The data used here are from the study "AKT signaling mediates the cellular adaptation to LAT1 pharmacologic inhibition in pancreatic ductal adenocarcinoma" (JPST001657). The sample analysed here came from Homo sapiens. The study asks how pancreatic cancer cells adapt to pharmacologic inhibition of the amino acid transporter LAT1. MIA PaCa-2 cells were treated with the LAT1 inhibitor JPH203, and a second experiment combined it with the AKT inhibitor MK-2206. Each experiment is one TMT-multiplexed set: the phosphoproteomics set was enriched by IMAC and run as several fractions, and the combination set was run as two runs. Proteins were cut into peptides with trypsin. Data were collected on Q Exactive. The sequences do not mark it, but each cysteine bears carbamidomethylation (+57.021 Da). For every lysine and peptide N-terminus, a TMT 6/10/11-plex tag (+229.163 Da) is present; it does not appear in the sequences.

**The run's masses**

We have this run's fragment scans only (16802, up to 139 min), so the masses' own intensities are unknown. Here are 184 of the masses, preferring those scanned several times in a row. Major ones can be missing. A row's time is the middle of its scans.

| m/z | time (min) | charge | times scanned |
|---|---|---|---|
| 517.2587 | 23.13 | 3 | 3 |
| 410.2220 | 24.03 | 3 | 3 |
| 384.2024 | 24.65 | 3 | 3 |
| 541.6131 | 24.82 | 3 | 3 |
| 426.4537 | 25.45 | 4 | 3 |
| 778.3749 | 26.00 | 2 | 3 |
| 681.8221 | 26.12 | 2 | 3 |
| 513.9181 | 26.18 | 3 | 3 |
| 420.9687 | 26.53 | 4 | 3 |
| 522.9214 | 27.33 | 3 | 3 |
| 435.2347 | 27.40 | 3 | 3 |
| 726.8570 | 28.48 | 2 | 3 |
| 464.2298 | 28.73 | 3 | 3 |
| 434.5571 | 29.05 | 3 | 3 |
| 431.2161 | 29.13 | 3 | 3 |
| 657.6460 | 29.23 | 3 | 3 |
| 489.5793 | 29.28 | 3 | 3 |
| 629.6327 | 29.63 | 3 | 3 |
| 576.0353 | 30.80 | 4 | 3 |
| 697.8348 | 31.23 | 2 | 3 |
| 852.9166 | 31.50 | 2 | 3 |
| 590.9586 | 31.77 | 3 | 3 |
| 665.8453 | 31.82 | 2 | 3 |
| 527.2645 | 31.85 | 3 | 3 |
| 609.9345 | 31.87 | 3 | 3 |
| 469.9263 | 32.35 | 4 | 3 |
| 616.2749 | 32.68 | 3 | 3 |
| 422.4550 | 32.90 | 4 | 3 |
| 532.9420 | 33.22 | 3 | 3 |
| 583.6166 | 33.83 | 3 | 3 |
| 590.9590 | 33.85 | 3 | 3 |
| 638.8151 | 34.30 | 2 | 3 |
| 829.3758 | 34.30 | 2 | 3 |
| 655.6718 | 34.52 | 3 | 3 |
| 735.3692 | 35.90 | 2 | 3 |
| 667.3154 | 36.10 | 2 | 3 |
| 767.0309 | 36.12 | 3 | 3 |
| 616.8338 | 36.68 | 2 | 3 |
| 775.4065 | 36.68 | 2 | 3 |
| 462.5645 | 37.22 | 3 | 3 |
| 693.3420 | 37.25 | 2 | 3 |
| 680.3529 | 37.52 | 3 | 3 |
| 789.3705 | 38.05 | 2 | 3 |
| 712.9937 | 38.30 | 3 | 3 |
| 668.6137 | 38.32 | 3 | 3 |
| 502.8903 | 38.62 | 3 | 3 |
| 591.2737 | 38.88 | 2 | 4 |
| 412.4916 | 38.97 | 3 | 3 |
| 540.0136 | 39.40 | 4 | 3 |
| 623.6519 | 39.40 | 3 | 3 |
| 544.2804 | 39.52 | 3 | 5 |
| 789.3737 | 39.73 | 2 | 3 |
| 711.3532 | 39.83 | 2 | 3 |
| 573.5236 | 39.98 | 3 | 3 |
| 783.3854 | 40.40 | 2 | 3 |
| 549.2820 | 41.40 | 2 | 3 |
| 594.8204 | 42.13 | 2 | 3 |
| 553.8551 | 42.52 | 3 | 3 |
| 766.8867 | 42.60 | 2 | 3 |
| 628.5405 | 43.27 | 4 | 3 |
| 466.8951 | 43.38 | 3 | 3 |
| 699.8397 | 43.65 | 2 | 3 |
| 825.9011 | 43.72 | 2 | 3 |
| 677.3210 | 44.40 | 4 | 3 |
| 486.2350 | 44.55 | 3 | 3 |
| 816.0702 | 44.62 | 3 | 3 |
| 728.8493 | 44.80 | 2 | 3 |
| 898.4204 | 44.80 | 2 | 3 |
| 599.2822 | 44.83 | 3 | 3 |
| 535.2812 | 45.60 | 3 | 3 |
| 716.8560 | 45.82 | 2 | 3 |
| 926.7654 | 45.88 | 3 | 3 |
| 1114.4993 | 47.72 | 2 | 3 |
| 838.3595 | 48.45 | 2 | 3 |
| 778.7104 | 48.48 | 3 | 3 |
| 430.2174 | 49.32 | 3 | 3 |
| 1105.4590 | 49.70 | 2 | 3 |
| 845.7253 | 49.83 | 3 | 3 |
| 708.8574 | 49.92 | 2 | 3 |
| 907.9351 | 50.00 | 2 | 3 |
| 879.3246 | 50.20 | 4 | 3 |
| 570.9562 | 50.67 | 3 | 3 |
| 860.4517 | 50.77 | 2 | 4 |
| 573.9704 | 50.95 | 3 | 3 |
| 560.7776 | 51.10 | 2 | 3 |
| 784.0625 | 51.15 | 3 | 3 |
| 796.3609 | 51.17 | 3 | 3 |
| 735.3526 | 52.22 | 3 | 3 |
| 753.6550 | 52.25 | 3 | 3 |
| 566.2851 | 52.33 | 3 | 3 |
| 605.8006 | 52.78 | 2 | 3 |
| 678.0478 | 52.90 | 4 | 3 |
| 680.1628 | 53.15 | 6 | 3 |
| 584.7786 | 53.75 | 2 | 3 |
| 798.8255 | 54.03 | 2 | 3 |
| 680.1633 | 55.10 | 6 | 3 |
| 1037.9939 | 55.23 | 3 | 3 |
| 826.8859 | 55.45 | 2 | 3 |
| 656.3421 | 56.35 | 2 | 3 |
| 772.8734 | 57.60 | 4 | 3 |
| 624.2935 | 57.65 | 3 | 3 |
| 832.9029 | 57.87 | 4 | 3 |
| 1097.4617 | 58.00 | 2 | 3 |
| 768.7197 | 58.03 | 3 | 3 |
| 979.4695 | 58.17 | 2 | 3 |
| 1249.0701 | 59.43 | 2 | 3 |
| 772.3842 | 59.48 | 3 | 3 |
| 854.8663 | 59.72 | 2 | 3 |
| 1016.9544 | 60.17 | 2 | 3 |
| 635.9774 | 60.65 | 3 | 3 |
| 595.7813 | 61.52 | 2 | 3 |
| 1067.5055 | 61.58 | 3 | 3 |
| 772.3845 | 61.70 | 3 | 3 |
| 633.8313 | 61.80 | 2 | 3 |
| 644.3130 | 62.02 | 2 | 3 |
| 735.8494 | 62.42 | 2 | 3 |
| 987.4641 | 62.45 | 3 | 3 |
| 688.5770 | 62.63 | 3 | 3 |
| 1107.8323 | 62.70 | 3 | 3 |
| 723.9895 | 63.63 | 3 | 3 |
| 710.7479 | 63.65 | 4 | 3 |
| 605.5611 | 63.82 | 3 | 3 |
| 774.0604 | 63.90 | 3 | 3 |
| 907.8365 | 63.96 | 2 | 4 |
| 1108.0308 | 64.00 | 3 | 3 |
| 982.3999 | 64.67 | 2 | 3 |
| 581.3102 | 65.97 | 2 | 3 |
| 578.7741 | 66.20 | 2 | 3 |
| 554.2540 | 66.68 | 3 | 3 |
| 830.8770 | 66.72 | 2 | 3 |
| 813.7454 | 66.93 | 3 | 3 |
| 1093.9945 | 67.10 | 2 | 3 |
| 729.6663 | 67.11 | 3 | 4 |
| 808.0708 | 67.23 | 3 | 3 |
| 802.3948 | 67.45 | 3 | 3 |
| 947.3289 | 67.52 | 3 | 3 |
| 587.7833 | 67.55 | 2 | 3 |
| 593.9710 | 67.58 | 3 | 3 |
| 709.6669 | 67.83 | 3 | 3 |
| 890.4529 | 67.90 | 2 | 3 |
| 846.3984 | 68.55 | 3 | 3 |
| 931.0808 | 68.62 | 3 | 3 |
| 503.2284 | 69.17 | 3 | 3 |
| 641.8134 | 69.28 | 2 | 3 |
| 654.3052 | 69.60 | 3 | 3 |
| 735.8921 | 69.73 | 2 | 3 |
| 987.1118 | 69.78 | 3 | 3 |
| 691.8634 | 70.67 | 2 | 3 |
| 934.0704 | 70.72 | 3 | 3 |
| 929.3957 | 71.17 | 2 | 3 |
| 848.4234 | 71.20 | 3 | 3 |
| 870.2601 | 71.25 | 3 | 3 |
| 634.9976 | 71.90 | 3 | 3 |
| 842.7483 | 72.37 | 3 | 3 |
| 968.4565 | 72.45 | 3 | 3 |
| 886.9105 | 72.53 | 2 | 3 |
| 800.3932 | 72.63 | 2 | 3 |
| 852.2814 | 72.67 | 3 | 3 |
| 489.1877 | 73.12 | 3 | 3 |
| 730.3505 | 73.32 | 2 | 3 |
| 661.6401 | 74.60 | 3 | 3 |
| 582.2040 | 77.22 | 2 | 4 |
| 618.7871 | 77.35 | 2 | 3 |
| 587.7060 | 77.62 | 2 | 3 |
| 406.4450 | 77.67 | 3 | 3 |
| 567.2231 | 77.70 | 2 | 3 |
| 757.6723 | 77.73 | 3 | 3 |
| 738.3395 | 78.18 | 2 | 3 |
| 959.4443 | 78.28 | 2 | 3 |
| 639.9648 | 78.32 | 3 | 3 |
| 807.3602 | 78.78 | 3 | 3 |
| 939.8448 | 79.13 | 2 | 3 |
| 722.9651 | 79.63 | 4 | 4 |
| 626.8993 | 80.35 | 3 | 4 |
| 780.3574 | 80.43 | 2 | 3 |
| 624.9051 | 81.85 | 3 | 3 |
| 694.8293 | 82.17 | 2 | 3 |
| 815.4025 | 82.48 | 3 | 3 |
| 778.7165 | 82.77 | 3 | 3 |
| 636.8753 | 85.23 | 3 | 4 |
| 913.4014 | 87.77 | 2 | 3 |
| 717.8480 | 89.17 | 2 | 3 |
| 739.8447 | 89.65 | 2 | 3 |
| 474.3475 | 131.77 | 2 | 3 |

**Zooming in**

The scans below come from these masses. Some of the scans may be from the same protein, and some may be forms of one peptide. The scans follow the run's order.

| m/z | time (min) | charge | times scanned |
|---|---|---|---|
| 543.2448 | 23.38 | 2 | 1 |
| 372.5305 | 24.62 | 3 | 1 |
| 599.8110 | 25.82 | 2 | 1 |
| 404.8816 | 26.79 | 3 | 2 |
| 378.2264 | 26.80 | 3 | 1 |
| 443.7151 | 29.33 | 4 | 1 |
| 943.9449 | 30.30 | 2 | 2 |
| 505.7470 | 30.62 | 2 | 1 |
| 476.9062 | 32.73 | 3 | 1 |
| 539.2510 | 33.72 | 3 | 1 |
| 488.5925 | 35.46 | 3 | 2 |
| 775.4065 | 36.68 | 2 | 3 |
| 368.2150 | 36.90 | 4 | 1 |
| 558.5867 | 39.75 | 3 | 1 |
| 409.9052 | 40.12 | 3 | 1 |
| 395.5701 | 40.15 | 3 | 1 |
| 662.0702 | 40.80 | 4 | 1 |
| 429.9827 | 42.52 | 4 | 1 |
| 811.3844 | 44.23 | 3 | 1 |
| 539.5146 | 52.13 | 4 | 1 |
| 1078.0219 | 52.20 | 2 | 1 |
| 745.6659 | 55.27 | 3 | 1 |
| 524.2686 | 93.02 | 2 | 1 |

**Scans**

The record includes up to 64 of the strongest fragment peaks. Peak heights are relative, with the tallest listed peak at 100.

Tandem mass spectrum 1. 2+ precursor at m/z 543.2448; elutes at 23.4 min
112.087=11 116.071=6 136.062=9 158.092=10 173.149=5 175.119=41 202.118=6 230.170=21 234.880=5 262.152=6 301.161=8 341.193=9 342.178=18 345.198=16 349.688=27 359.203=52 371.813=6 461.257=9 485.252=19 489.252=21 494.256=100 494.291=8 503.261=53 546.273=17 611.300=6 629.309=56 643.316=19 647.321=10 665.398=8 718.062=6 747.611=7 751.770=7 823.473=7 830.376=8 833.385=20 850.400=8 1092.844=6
Peptide call: DGSGT(+79.97)PSR (confidence 0.98)
What each peak is:
112.087  imm R-NH3
158.092  y1-NH3
175.119  y1
230.170  intact tag
262.152  y2
341.193  y3-H2O
342.178  y3-NH3
345.198  b1
359.203  y3
461.257  a3
489.252  b3
494.256  p-H3PO4++
546.273  b4
629.309  b5-H3PO4
643.316  y7-H3PO4

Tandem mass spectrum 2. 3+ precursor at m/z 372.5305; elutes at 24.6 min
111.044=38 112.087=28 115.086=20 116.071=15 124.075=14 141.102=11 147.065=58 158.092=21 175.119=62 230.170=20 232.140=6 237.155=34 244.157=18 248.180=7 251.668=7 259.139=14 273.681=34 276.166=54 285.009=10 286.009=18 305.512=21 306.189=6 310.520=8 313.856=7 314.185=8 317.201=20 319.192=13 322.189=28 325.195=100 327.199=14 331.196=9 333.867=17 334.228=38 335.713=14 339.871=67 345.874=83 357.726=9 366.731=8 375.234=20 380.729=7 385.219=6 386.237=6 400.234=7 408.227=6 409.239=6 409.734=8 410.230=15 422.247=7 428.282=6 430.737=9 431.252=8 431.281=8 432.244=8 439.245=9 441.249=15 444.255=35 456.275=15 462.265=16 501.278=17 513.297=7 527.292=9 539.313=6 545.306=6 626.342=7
Peptide call: SRT(+79.97)SVTR (confidence 0.70); SRTS(+79.97)VTR (confidence 0.25)
Same sequence; the site is what is uncertain.
What each peak is (first sequence):
112.087  imm R-NH3
158.092  y1-NH3
175.119  y1
230.170  intact tag
237.155  b2++
259.139  y2-NH3
276.166  y2
317.201  b1
322.189  b4-H3PO4++
339.871  p-H3PO4+++
375.234  y3
422.247  b6-H3PO4++
444.255  y4-H2O
456.275  b2-NH3
462.265  y4
545.306  y5-H3PO4

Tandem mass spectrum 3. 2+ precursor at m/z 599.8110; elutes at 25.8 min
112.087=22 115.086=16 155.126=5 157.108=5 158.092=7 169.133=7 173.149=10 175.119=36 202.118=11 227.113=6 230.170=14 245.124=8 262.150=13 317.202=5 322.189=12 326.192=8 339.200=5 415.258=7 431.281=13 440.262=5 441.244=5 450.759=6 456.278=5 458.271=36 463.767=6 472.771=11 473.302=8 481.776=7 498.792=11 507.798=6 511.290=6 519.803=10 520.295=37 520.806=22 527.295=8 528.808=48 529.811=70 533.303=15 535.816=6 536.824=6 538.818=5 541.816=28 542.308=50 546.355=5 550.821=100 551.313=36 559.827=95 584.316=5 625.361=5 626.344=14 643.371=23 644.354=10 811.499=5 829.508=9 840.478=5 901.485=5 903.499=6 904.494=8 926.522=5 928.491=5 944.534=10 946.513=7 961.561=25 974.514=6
Peptide call: SRTS(+79.97)PVSR (confidence 0.98)
What each peak is:
112.087  imm R-NH3
157.108  y1-H2O
158.092  y1-NH3
175.119  y1
230.170  intact tag
245.124  y2-NH3
262.150  y2
317.202  b1
322.189  b4-H3PO4++
440.262  y4-H2O
441.244  y4-NH3
456.278  b2-NH3
458.271  y4
463.767  b7-H3PO4++
473.302  b2
527.295  y5-H3PO4
546.355  a3
550.821  p-H3PO4++
643.371  b4-H3PO4
926.522  b7-H3PO4

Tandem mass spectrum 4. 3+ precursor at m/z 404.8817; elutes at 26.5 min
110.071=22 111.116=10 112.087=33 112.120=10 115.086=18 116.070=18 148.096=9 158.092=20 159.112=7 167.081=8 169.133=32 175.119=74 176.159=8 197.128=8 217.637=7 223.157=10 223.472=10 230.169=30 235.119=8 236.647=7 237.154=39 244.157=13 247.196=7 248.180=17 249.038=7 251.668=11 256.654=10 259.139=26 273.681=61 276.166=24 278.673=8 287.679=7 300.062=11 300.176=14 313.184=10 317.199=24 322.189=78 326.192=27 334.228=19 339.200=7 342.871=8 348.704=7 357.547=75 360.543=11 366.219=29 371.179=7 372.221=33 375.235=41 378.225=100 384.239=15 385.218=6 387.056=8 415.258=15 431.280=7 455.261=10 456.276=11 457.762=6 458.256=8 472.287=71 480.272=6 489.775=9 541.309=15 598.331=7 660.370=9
Peptide call: SRTS(+79.97)PVTR (confidence 0.95)
What each peak is:
112.087  imm R-NH3
158.092  y1-NH3
175.119  y1
230.169  intact tag
236.647  y4++
237.154  b2++
259.139  y2-NH3
276.166  y2
278.673  b3-H2O++
287.679  b3++
317.199  b1
322.189  b4-H3PO4++
371.179  b4++
372.221  p-H3PO4+++
375.235  y3
455.261  y4-NH3
456.276  b2-NH3
472.287  y4
541.309  y5-H3PO4

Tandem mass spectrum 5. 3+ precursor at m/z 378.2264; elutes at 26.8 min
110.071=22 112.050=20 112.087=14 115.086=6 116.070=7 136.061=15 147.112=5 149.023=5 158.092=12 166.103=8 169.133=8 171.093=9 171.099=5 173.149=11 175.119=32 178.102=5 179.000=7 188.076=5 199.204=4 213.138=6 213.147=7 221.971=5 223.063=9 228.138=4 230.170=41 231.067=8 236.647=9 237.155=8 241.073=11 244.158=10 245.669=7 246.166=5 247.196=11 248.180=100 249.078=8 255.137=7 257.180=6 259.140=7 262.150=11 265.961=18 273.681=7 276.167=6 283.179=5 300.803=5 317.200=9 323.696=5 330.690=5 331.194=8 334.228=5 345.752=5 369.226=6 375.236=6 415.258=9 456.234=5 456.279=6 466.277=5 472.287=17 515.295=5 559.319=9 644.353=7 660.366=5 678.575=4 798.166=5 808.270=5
Against scan 4, the neutral mass is about 79.97 Da lighter. Shared peaks include scan 4's b1, b2++, y1, y2, y3, y4 and y4++. Shifted by that mass, divided by the ion's charge: scan 4's b4++ to 331.194.
Peptide call: SRTSPVTR (confidence 0.99)
What each peak is:
112.087  imm R-NH3
158.092  y1-NH3
175.119  y1
230.170  intact tag
236.647  y4++
237.155  b2++
259.140  y2-NH3
276.167  y2
317.200  b1
330.690  y6++
331.194  b4++
375.236  y3
456.279  b2-NH3
472.287  y4
559.319  y5
644.353  b4-NH3
660.366  y6

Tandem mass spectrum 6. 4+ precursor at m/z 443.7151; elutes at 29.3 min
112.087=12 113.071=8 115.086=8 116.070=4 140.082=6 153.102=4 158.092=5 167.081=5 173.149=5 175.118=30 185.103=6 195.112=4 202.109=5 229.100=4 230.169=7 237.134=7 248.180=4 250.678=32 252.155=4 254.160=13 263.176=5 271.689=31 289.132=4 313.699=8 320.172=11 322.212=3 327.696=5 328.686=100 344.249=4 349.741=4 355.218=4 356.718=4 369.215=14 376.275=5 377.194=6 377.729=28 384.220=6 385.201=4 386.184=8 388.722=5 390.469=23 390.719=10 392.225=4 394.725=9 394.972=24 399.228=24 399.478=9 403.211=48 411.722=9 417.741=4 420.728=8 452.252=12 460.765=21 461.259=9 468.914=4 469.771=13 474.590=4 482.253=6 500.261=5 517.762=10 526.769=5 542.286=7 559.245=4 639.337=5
Peptide call: RRET(+79.97)PS(+79.97)PRPMR (confidence 0.99)
What each peak is:
112.087  imm R-NH3
158.092  y1-NH3
175.118  y1
202.109  y3++
229.100  int(PM)
230.169  intact tag
254.160  int(PR)
263.176  b2-NH3++
271.689  b2++
289.132  y2-NH3
320.172  y5-NH3++
327.696  b3-NH3++
328.686  y5++
377.729  b4-H3PO4++
385.201  y3-H2O
386.184  y3-NH3
403.211  y3
411.722  y7-H3PO4++
482.253  int(PRPM)
542.286  y4-NH3
639.337  y5-NH3

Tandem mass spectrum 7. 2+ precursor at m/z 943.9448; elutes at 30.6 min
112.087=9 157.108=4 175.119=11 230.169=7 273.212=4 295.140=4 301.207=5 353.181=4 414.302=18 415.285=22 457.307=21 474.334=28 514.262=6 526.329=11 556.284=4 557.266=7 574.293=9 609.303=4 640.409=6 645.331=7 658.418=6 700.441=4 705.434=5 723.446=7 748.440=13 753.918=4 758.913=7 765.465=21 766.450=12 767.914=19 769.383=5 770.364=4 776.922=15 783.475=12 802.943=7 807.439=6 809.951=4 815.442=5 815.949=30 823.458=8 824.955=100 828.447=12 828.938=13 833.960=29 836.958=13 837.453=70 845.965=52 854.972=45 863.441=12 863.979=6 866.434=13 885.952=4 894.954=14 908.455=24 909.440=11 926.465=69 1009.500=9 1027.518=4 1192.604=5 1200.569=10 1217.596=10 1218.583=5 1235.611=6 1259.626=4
Peptide call: ARS(+79.97)RT(+79.97)PPSAPSQSR (confidence 0.95)
What each peak is:
112.087  imm R-NH3
157.108  y1-H2O
175.119  y1
230.169  intact tag
273.212  a1
301.207  b1
353.181  int(PPSA)
457.307  b2
526.329  b3-H3PO4
556.284  y5-H2O
557.266  y5-NH3
574.293  y5
645.331  y6
863.441  b5-H3PO4
894.954  p-H3PO4++
908.455  y9-H2O
909.440  y9-NH3
926.465  y9
1009.500  y10-H3PO4

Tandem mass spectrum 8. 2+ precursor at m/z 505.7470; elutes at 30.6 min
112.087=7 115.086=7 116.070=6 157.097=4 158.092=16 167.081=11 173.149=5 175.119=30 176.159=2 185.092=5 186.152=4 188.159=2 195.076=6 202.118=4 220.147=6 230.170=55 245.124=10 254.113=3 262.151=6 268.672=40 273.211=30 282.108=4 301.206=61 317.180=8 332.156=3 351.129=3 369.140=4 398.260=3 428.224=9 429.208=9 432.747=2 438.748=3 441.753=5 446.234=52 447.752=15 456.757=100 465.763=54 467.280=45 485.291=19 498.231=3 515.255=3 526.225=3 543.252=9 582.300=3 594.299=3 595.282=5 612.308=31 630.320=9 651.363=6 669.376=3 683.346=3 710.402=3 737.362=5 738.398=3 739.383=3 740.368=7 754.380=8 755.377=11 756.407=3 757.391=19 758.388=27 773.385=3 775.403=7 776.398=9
Peptide call: APS(+79.97)PSSR (confidence 0.99)
What each peak is:
112.087  imm R-NH3
157.097  int(PS-CO)
158.092  y1-NH3
167.081  int(PS-H2O)
175.119  y1
185.092  int(PS)
230.170  intact tag
245.124  y2-NH3
262.151  y2
273.211  a1
301.206  b1
332.156  y3-NH3
398.260  b2
428.224  y4-H2O
429.208  y4-NH3
446.234  y4
456.757  p-H3PO4++
467.280  b3-H3PO4
515.255  y5-H3PO4
612.308  y6-H3PO4
651.363  b5-H3PO4
738.398  b6-H3PO4

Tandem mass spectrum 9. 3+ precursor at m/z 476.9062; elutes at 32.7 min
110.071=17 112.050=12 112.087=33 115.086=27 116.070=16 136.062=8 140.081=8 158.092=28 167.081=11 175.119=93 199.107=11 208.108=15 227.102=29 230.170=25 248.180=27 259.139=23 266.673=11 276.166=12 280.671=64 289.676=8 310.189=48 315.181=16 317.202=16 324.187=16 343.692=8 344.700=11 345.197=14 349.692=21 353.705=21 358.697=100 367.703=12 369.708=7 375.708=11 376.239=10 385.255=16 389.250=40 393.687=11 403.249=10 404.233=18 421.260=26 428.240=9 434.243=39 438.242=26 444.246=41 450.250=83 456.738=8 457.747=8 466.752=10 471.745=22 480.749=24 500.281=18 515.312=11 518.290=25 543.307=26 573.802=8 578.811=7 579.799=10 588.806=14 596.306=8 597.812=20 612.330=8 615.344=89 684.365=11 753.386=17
Peptide call: SSRSS(+79.97)PELTR (confidence 0.85); SSRS(+79.97)SPELTR (confidence 0.15)
Same sequence; the site is what is uncertain.
What each peak is (first sequence):
112.087  imm R-NH3
158.092  y1-NH3
175.119  y1
199.107  int(PE-CO)
227.102  int(PE)
230.170  intact tag
259.139  y2-NH3
276.166  y2
280.671  b3++
315.181  b4-H2O++
317.202  b1
324.187  b4++
358.697  b5-H3PO4++
376.239  a2
389.250  y3
404.233  b2
444.246  p-H3PO4+++
471.745  b7-H3PO4++
500.281  y4-H2O
518.290  y4
543.307  b3-NH3
578.811  b9-H3PO4++
615.344  y5
684.365  y6-H3PO4

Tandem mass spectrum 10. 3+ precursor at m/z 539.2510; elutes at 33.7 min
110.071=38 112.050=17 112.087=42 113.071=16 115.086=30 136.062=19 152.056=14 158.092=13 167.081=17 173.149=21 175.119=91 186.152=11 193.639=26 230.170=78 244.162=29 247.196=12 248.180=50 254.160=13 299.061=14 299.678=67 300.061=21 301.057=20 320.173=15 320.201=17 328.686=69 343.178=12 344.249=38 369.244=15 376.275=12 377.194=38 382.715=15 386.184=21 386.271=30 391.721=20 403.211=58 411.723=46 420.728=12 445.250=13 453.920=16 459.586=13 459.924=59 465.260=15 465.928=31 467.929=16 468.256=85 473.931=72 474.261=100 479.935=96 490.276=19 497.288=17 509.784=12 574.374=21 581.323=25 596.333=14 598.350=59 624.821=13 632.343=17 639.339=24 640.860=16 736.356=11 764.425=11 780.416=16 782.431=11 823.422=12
Compared with scan 6, this peptide measures about 156.10 Da lighter. Recurring here: that scan's y1, y3 and y5++. Moved by the same mass, divided by the ion's charge: that scan's b2++ to 193.639 (b1++ here).
Peptide call: RET(+79.97)PS(+79.97)PRPMR (confidence 0.99)
What each peak is:
112.087  imm R-NH3
158.092  y1-NH3
175.119  y1
193.639  b1++
230.170  intact tag
299.678  b3-H3PO4++
320.173  y5-NH3++
328.686  y5++
386.184  y3-NH3
386.271  b1
403.211  y3
411.723  y7-H3PO4++
598.350  b3-H3PO4
639.339  y5-NH3

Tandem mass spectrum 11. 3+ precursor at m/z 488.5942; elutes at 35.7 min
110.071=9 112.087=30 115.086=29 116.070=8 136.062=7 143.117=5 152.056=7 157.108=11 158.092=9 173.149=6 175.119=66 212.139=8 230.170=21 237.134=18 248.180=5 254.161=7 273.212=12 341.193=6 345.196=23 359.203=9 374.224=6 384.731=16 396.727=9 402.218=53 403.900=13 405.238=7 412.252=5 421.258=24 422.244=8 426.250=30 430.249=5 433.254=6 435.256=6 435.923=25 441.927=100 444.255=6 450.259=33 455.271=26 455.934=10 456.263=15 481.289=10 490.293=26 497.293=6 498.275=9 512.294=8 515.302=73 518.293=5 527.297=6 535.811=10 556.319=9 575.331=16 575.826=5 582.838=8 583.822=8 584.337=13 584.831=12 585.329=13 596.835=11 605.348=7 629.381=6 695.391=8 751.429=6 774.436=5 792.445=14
Peptide call: DGLPRTPS(+79.97)RR (confidence 0.60); DGLPRT(+79.97)PSRR (confidence 0.35)
Same sequence; the site is what is uncertain.
What each peak is (first sequence):
112.087  imm R-NH3
157.108  y1-H2O
158.092  y1-NH3
175.119  y1
230.170  intact tag
345.196  b1
374.224  a2
384.731  b5++
402.218  b2
426.250  b6-H2O++
435.256  b6++
455.934  p-H3PO4+++
497.293  b3-H2O
515.302  b3
518.293  b8-H3PO4++
751.429  b5-NH3

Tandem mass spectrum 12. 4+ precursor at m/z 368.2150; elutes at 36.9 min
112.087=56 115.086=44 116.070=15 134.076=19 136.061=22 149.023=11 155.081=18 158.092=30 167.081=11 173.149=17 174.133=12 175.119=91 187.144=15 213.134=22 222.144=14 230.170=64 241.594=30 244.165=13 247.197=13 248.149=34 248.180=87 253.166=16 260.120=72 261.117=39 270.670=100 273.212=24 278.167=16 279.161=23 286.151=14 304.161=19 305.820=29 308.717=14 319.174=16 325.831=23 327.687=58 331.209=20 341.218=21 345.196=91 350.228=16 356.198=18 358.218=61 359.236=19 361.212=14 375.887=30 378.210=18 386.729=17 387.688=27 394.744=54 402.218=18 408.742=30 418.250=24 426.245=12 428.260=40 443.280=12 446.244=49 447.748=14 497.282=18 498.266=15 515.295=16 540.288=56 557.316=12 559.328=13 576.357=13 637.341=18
Peptide call: DTLRTPPRER (confidence 0.99)
What each peak is:
112.087  imm R-NH3
158.092  y1-NH3
175.119  y1
230.170  intact tag
279.161  y4++
286.151  y2-H2O
304.161  y2
319.174  y5-NH3++
327.687  y5++
345.196  b1
358.218  b4++
375.887  y9+++
378.210  y6++
408.742  b5++
418.250  a2
446.244  b2
447.748  y7-NH3++
497.282  b7-NH3++
540.288  y4-NH3
557.316  y4
559.328  b3
637.341  y5-NH3

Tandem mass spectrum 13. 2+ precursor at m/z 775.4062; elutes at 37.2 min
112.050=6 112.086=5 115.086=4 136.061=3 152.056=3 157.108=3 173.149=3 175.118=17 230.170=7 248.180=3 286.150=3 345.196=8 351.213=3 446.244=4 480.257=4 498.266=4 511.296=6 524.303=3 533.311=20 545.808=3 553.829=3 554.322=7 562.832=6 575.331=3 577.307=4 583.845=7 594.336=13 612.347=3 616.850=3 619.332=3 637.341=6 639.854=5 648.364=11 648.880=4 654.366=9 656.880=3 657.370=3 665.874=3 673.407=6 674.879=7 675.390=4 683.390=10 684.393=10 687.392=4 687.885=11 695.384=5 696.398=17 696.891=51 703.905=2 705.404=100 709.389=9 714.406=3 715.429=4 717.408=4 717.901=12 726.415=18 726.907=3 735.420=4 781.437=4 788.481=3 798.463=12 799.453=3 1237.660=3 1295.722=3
Relative to scan 12, the neutral mass is about 79.97 Da heavier. The peaks in common include that scan's b1, b2 and y1.
Peptide call: DTLRT(+79.97)PPRER (confidence 0.99)
What each peak is:
112.086  imm R-NH3
157.108  y1-H2O
175.118  y1
230.170  intact tag
286.150  y2-H2O
345.196  b1
446.244  b2
554.322  y9-H3PO4++
637.341  y5-NH3
654.366  y5
715.429  b4
726.415  p-H3PO4++
798.463  b5-H3PO4

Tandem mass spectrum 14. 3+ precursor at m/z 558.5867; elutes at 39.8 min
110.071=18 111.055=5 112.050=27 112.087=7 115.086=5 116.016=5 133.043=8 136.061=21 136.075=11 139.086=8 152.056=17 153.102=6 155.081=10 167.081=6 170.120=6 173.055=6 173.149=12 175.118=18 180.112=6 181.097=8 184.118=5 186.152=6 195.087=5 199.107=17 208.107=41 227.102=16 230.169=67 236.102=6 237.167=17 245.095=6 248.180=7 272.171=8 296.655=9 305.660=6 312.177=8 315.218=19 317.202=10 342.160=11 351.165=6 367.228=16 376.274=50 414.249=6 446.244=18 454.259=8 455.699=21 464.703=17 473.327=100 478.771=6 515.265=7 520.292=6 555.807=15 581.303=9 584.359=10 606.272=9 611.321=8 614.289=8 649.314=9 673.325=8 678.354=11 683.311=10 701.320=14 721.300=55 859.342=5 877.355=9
Peptide call: SECDSS(+79.97)PEPK (confidence 0.90); SECDS(+79.97)SPEPK (confidence 0.10)
Same sequence; the site is what is uncertain.
What each peak is (first sequence):
133.043  imm C(cam)
230.169  intact tag
237.167  y2++
317.202  b1
376.274  y1
446.244  b2
473.327  y2
584.359  y3-H2O
606.272  b3
721.300  b4
877.355  b6-H3PO4

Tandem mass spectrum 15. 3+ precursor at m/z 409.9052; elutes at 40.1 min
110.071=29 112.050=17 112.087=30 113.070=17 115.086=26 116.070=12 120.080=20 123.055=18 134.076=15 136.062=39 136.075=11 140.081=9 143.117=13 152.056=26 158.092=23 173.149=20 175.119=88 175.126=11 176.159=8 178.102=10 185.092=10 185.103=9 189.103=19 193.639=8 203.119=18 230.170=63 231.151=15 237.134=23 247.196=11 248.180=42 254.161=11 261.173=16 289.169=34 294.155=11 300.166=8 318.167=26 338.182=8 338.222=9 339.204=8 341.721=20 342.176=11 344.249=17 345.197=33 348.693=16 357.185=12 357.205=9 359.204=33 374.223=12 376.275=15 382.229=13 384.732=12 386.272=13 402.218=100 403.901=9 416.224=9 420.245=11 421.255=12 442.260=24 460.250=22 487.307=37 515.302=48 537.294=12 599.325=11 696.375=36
Peptide call: DGLPRTPSR (confidence 0.99)
What each peak is:
112.087  imm R-NH3
158.092  y1-NH3
175.119  y1
230.170  intact tag
300.166  y5-NH3++
342.176  y3-NH3
345.197  b1
348.693  y6-NH3++
357.205  y6++
359.204  y3
374.223  a2
384.732  b5++
402.218  b2
403.901  p-H2O+++
442.260  y8++
460.250  y4
487.307  a3
515.302  b3
599.325  y5-NH3
696.375  y6-NH3

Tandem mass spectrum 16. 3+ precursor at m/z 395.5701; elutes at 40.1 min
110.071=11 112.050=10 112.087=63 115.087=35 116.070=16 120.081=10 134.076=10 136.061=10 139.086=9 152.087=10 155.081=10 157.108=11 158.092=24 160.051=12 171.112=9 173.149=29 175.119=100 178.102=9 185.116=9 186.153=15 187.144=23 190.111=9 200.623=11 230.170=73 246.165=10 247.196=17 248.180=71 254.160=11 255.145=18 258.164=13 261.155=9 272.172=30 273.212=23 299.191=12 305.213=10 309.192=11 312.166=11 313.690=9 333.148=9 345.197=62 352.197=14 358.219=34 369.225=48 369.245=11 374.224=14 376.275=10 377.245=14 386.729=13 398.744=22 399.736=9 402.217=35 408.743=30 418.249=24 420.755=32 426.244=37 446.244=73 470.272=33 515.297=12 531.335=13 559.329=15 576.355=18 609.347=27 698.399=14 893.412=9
Relative to scan 12, this peptide measures about 285.14 Da lighter. The peaks in common include that scan's b1, b2, b3, b4++, b5++ and y1. Shifted by that mass, divided by the ion's charge: scan 12's y4 to 272.172 (y2 here), y5++ to 185.116 (y3++ here).
Peptide call: DTLRTPPR (confidence 0.99)
What each peak is:
112.087  imm R-NH3
157.108  y1-H2O
158.092  y1-NH3
175.119  y1
185.116  y3++
230.170  intact tag
254.160  y2-H2O
255.145  y2-NH3
272.172  y2
313.690  y5++
345.197  b1
352.197  y3-NH3
358.219  b4++
369.225  y3
399.736  b5-H2O++
408.743  b5++
418.249  a2
420.755  y7++
446.244  b2
470.272  y4
531.335  a3
559.329  b3
609.347  y5-NH3
698.399  b4-NH3

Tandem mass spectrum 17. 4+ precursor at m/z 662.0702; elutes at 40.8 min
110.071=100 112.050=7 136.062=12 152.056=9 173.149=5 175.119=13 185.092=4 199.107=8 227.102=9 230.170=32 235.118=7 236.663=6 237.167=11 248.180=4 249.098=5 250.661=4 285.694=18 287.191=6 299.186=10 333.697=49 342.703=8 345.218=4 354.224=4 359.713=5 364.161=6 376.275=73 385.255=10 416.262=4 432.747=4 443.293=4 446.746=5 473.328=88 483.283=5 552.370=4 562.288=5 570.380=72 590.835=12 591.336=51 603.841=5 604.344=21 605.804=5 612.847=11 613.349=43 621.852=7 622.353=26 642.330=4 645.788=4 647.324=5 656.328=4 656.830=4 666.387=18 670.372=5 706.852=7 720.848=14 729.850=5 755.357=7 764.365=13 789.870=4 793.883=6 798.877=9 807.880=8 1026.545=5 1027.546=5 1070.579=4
Peptide call: GRGPS(+79.97)PEGSSSTESSPEHPPK (confidence 0.98)
What each peak is:
110.071  imm H
185.092  int(SP)
199.107  int(PE-CO)
227.102  int(PE)
230.170  intact tag
235.118  int(HP)
237.167  y2++
250.661  b3++
285.694  y3++
287.191  b1
299.186  b4++
333.697  b5-H3PO4++
354.224  y4++
364.161  int(PEH)
376.275  y1
443.293  b2
446.746  b7-H3PO4++
473.328  y2
483.283  b3-NH3
552.370  y3-H2O
562.288  b10-H3PO4++
570.380  y3
605.804  b11-H3PO4++
645.788  b11-H2O++
656.328  b12-H3PO4++
656.830  b12-H3PO4++ M+1
666.387  b5-H3PO4
720.848  b13-H3PO4++
764.365  b5
807.880  b15-H3PO4++

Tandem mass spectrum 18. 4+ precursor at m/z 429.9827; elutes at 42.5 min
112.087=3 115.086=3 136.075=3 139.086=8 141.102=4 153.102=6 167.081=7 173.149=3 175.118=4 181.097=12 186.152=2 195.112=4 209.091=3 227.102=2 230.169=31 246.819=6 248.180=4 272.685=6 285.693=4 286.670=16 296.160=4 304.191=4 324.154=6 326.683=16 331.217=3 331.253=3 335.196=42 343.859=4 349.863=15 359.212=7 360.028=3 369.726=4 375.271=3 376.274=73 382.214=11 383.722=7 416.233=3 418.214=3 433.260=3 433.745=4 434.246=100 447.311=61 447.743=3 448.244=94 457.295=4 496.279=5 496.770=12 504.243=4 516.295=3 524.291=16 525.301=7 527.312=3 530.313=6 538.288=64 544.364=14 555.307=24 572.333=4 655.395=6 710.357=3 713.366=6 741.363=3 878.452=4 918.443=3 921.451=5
Peptide call: EGRPPEPT(+79.97)PAK (confidence 0.99)
What each peak is:
112.087  imm R-NH3
195.112  int(PP)
209.091  int(PE-H2O)
227.102  int(PE)
230.169  intact tag
272.685  y3++
286.670  b3++
324.154  int(PPE)
326.683  b4-NH3++
331.217  a1
335.196  b4++
359.212  b1
376.274  y1
383.722  b5++
416.233  b2
447.311  y2
448.244  b6++
496.770  b7++
538.288  b8-H3PO4++
544.364  y3
555.307  b3-NH3
572.333  b3
878.452  b6-NH3

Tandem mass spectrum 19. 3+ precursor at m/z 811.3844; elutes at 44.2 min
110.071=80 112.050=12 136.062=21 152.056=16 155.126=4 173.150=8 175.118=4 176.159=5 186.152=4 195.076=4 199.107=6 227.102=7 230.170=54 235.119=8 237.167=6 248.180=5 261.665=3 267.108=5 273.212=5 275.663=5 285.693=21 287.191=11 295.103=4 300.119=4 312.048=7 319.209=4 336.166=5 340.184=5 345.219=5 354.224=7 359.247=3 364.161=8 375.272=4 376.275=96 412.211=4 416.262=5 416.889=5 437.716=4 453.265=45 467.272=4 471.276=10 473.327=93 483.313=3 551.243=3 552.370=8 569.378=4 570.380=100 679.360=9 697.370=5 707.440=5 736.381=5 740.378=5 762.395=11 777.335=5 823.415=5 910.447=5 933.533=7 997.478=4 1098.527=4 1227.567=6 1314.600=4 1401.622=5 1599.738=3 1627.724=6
Relative to scan 17, this peptide measures about 213.12 Da lighter. Shared peaks include that scan's b1, y1, y2, y2++, y3, y3++ and y4++. Moved by the same mass: scan 17's b5 to 551.243 (b3 here).
Peptide call: GPS(+79.97)PEGSSSTESSPEHPPK (confidence 0.99)
What each peak is:
110.071  imm H
199.107  int(PE-CO)
227.102  int(PE)
230.170  intact tag
235.119  int(HP)
237.167  y2++
267.108  int(EH)
285.693  y3++
287.191  b1
354.224  y4++
359.247  y1-NH3
364.161  int(PEH)
376.275  y1
453.265  b3-H3PO4
467.272  y6++
473.327  y2
551.243  b3
552.370  y3-H2O
570.380  y3
679.360  b5-H3PO4
707.440  y4
736.381  b6-H3PO4
777.335  b5
823.415  b7-H3PO4
910.447  b8-H3PO4
933.533  y6
997.478  b9-H3PO4
1098.527  b10-H3PO4
1227.567  b11-H3PO4
1314.600  b12-H3PO4
1401.622  b13-H3PO4
1627.724  b15-H3PO4

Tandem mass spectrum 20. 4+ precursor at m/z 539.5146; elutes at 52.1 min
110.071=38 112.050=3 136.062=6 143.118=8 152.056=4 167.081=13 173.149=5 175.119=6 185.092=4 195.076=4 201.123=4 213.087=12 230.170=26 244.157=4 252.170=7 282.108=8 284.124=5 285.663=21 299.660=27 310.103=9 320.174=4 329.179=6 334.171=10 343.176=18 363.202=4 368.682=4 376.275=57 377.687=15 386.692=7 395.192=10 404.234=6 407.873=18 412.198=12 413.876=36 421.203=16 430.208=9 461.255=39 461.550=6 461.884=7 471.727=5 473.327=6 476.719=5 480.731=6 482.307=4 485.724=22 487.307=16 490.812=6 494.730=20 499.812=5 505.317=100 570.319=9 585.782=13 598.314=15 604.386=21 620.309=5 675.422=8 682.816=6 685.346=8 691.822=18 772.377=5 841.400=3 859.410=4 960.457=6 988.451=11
Peptide call: SSGHSSSELS(+79.97)PDAVEK (confidence 0.98)
What each peak is:
110.071  imm H
185.092  int(PD-CO)
213.087  int(PD)
230.170  intact tag
244.157  y2-H2O++
284.124  int(PDA)
299.660  b4++
334.171  b5-H2O++
343.176  b5++
376.275  y1
377.687  b6-H2O++
386.692  b6++
404.234  b2
421.203  b7-H2O++
430.208  b7++
461.255  b3
485.724  b8-H2O++
487.307  y2-H2O
494.730  b8++
505.317  y2
570.319  a4
585.782  b10-H3PO4++
598.314  b4
604.386  y3
675.422  y4
685.346  b5
691.822  b12-H3PO4++
772.377  b6
841.400  b7-H2O
859.410  b7
960.457  a8
988.451  b8

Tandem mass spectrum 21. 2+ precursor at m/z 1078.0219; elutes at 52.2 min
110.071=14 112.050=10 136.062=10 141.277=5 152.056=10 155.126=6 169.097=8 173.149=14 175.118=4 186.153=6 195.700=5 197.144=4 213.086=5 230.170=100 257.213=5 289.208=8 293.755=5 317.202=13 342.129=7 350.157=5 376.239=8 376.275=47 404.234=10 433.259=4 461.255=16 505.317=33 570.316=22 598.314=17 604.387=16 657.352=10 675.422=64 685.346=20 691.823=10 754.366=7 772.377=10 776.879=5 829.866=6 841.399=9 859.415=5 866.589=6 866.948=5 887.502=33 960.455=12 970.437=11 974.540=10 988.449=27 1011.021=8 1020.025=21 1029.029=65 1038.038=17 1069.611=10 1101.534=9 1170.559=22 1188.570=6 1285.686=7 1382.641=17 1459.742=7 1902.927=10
Same neutral mass as scan 20, at another charge and at about the same time. The peaks in common include scan 20's b5, b6, b7, b8, y1, y2, y3 and y4.
Peptide call: SSGHSSSELS(+79.97)PDAVEK (confidence 0.99)
What each peak is:
110.071  imm H
213.086  int(PD)
230.170  intact tag
289.208  a1
317.202  b1
376.239  a2
376.275  y1
404.234  b2
433.259  a3
461.255  b3
505.317  y2
570.316  a4
598.314  b4
604.387  y3
657.352  a5
675.422  y4
685.346  b5
691.823  b12-H3PO4++
754.366  b6-H2O
772.377  b6
776.879  b14-H3PO4++
841.399  b7-H2O
859.415  b7
887.502  y6
960.455  a8
970.437  b8-H2O
988.449  b8
1029.029  p-H3PO4++
1069.611  y8-H3PO4
1101.534  b9
1170.559  b10-H3PO4
1285.686  y10-H3PO4
1382.641  b12-H3PO4
1459.742  y12-H3PO4

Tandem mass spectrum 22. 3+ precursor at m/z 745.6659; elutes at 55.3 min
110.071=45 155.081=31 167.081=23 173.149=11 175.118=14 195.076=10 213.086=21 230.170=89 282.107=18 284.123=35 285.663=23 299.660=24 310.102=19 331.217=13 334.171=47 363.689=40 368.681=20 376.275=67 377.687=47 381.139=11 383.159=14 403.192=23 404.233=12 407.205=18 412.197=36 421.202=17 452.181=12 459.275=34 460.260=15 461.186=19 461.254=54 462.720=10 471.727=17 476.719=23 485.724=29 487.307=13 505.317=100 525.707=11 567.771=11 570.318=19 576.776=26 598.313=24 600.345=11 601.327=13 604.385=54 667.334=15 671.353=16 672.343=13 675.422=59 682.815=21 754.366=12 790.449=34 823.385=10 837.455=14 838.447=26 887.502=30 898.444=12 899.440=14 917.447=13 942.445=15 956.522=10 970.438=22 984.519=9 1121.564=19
Relative to scan 20, this peptide measures about 79.95 Da heavier. The peaks in common include that scan's b2, b3, b4, b4++, y1, y2, y3 and y4. Moved by the same mass, divided by the ion's charge: scan 20's b5++ to 383.159.
Peptide call: SSGHS(+79.97)SSELS(+79.97)PDAVEK (confidence 0.90)
What each peak is:
110.071  imm H
213.086  int(PD)
230.170  intact tag
284.123  int(PDA)
299.660  b4++
334.171  b5-H3PO4++
376.275  y1
377.687  b6-H3PO4++
383.159  b5++
404.233  b2
421.202  b7-H3PO4++
461.186  b7-H2O++
461.254  b3
485.724  b8-H3PO4++
487.307  y2-H2O
505.317  y2
525.707  b8-H2O++
570.318  a4
598.313  b4
604.385  y3
667.334  b5-H3PO4
675.422  y4
754.366  b6-H3PO4
790.449  y5
887.502  y6
956.522  y7-H3PO4
970.438  b8-H3PO4

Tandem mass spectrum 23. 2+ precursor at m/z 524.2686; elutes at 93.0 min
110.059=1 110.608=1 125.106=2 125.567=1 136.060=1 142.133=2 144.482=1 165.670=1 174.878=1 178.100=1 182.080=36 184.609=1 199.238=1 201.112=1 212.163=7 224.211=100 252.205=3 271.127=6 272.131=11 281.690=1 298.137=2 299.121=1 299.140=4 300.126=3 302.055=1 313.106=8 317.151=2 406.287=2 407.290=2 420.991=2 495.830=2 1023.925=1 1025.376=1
Peptide call: no reliable match

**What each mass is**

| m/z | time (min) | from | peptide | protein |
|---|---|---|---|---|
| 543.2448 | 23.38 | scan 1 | DGSGT(+79.97)PSR | SRRM2 |
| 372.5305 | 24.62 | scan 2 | SRT(+79.97)SVTR (site uncertain) | SRRM2 |
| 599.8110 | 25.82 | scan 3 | SRTS(+79.97)PVSR | SRRM2 |
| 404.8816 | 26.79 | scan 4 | SRTS(+79.97)PVTR | SRRM2 |
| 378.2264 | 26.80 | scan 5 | SRTSPVTR | SRRM2 |
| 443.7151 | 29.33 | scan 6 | RRET(+79.97)PS(+79.97)PRPMR | SRRM2 |
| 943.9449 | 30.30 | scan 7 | ARS(+79.97)RT(+79.97)PPSAPSQSR | SRRM2 |
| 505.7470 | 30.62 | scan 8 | APS(+79.97)PSSR | SRRM2 |
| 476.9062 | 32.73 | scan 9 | SSRSS(+79.97)PELTR (site uncertain) | SRRM2 |
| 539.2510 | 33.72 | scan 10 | RET(+79.97)PS(+79.97)PRPMR | SRRM2 |
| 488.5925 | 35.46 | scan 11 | DGLPRTPS(+79.97)RR (site uncertain) | SRRM2 |
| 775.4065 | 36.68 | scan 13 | DTLRT(+79.97)PPRER | SRRM2 |
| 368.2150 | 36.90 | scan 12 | DTLRTPPRER | SRRM2 |
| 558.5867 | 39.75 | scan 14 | SECDSS(+79.97)PEPK (site uncertain) | SRRM2 |
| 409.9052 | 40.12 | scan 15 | DGLPRTPSR | SRRM2 |
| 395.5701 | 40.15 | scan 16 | DTLRTPPR | SRRM2 |
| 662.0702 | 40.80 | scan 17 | GRGPS(+79.97)PEGSSSTESSPEHPPK | SRRM2 |
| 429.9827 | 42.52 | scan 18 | EGRPPEPT(+79.97)PAK | SRRM2 |
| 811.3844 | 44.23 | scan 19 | GPS(+79.97)PEGSSSTESSPEHPPK | SRRM2 |
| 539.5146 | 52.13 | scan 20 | SSGHSSSELS(+79.97)PDAVEK | SRRM2 |
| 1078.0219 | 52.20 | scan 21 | SSGHSSSELS(+79.97)PDAVEK | SRRM2 |
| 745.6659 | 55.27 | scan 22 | SSGHS(+79.97)SSELS(+79.97)PDAVEK | SRRM2 |
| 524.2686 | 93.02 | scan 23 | unknown | - |

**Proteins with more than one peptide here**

- Scans 1, 2, 3, 4, 5, 6, 7, 8, 9, 10, 11, 12, 13, 14, 15, 16, 17, 18, 19, 20, 21 and 22: 18 peptides of Serine/arginine repetitive matrix protein 2 (SRRM2, Q9UQ35). These scans cover residues 1204-1213, 1378-1393, 1429-1438, 1449-1456, 1478-1487, 1644-1664, 1690-1699, 1890-1897, 1902-1908, 1984-1991, 2405-2418, 2424-2430, 2592-2602 and 2735-2745 of its 2752 residues.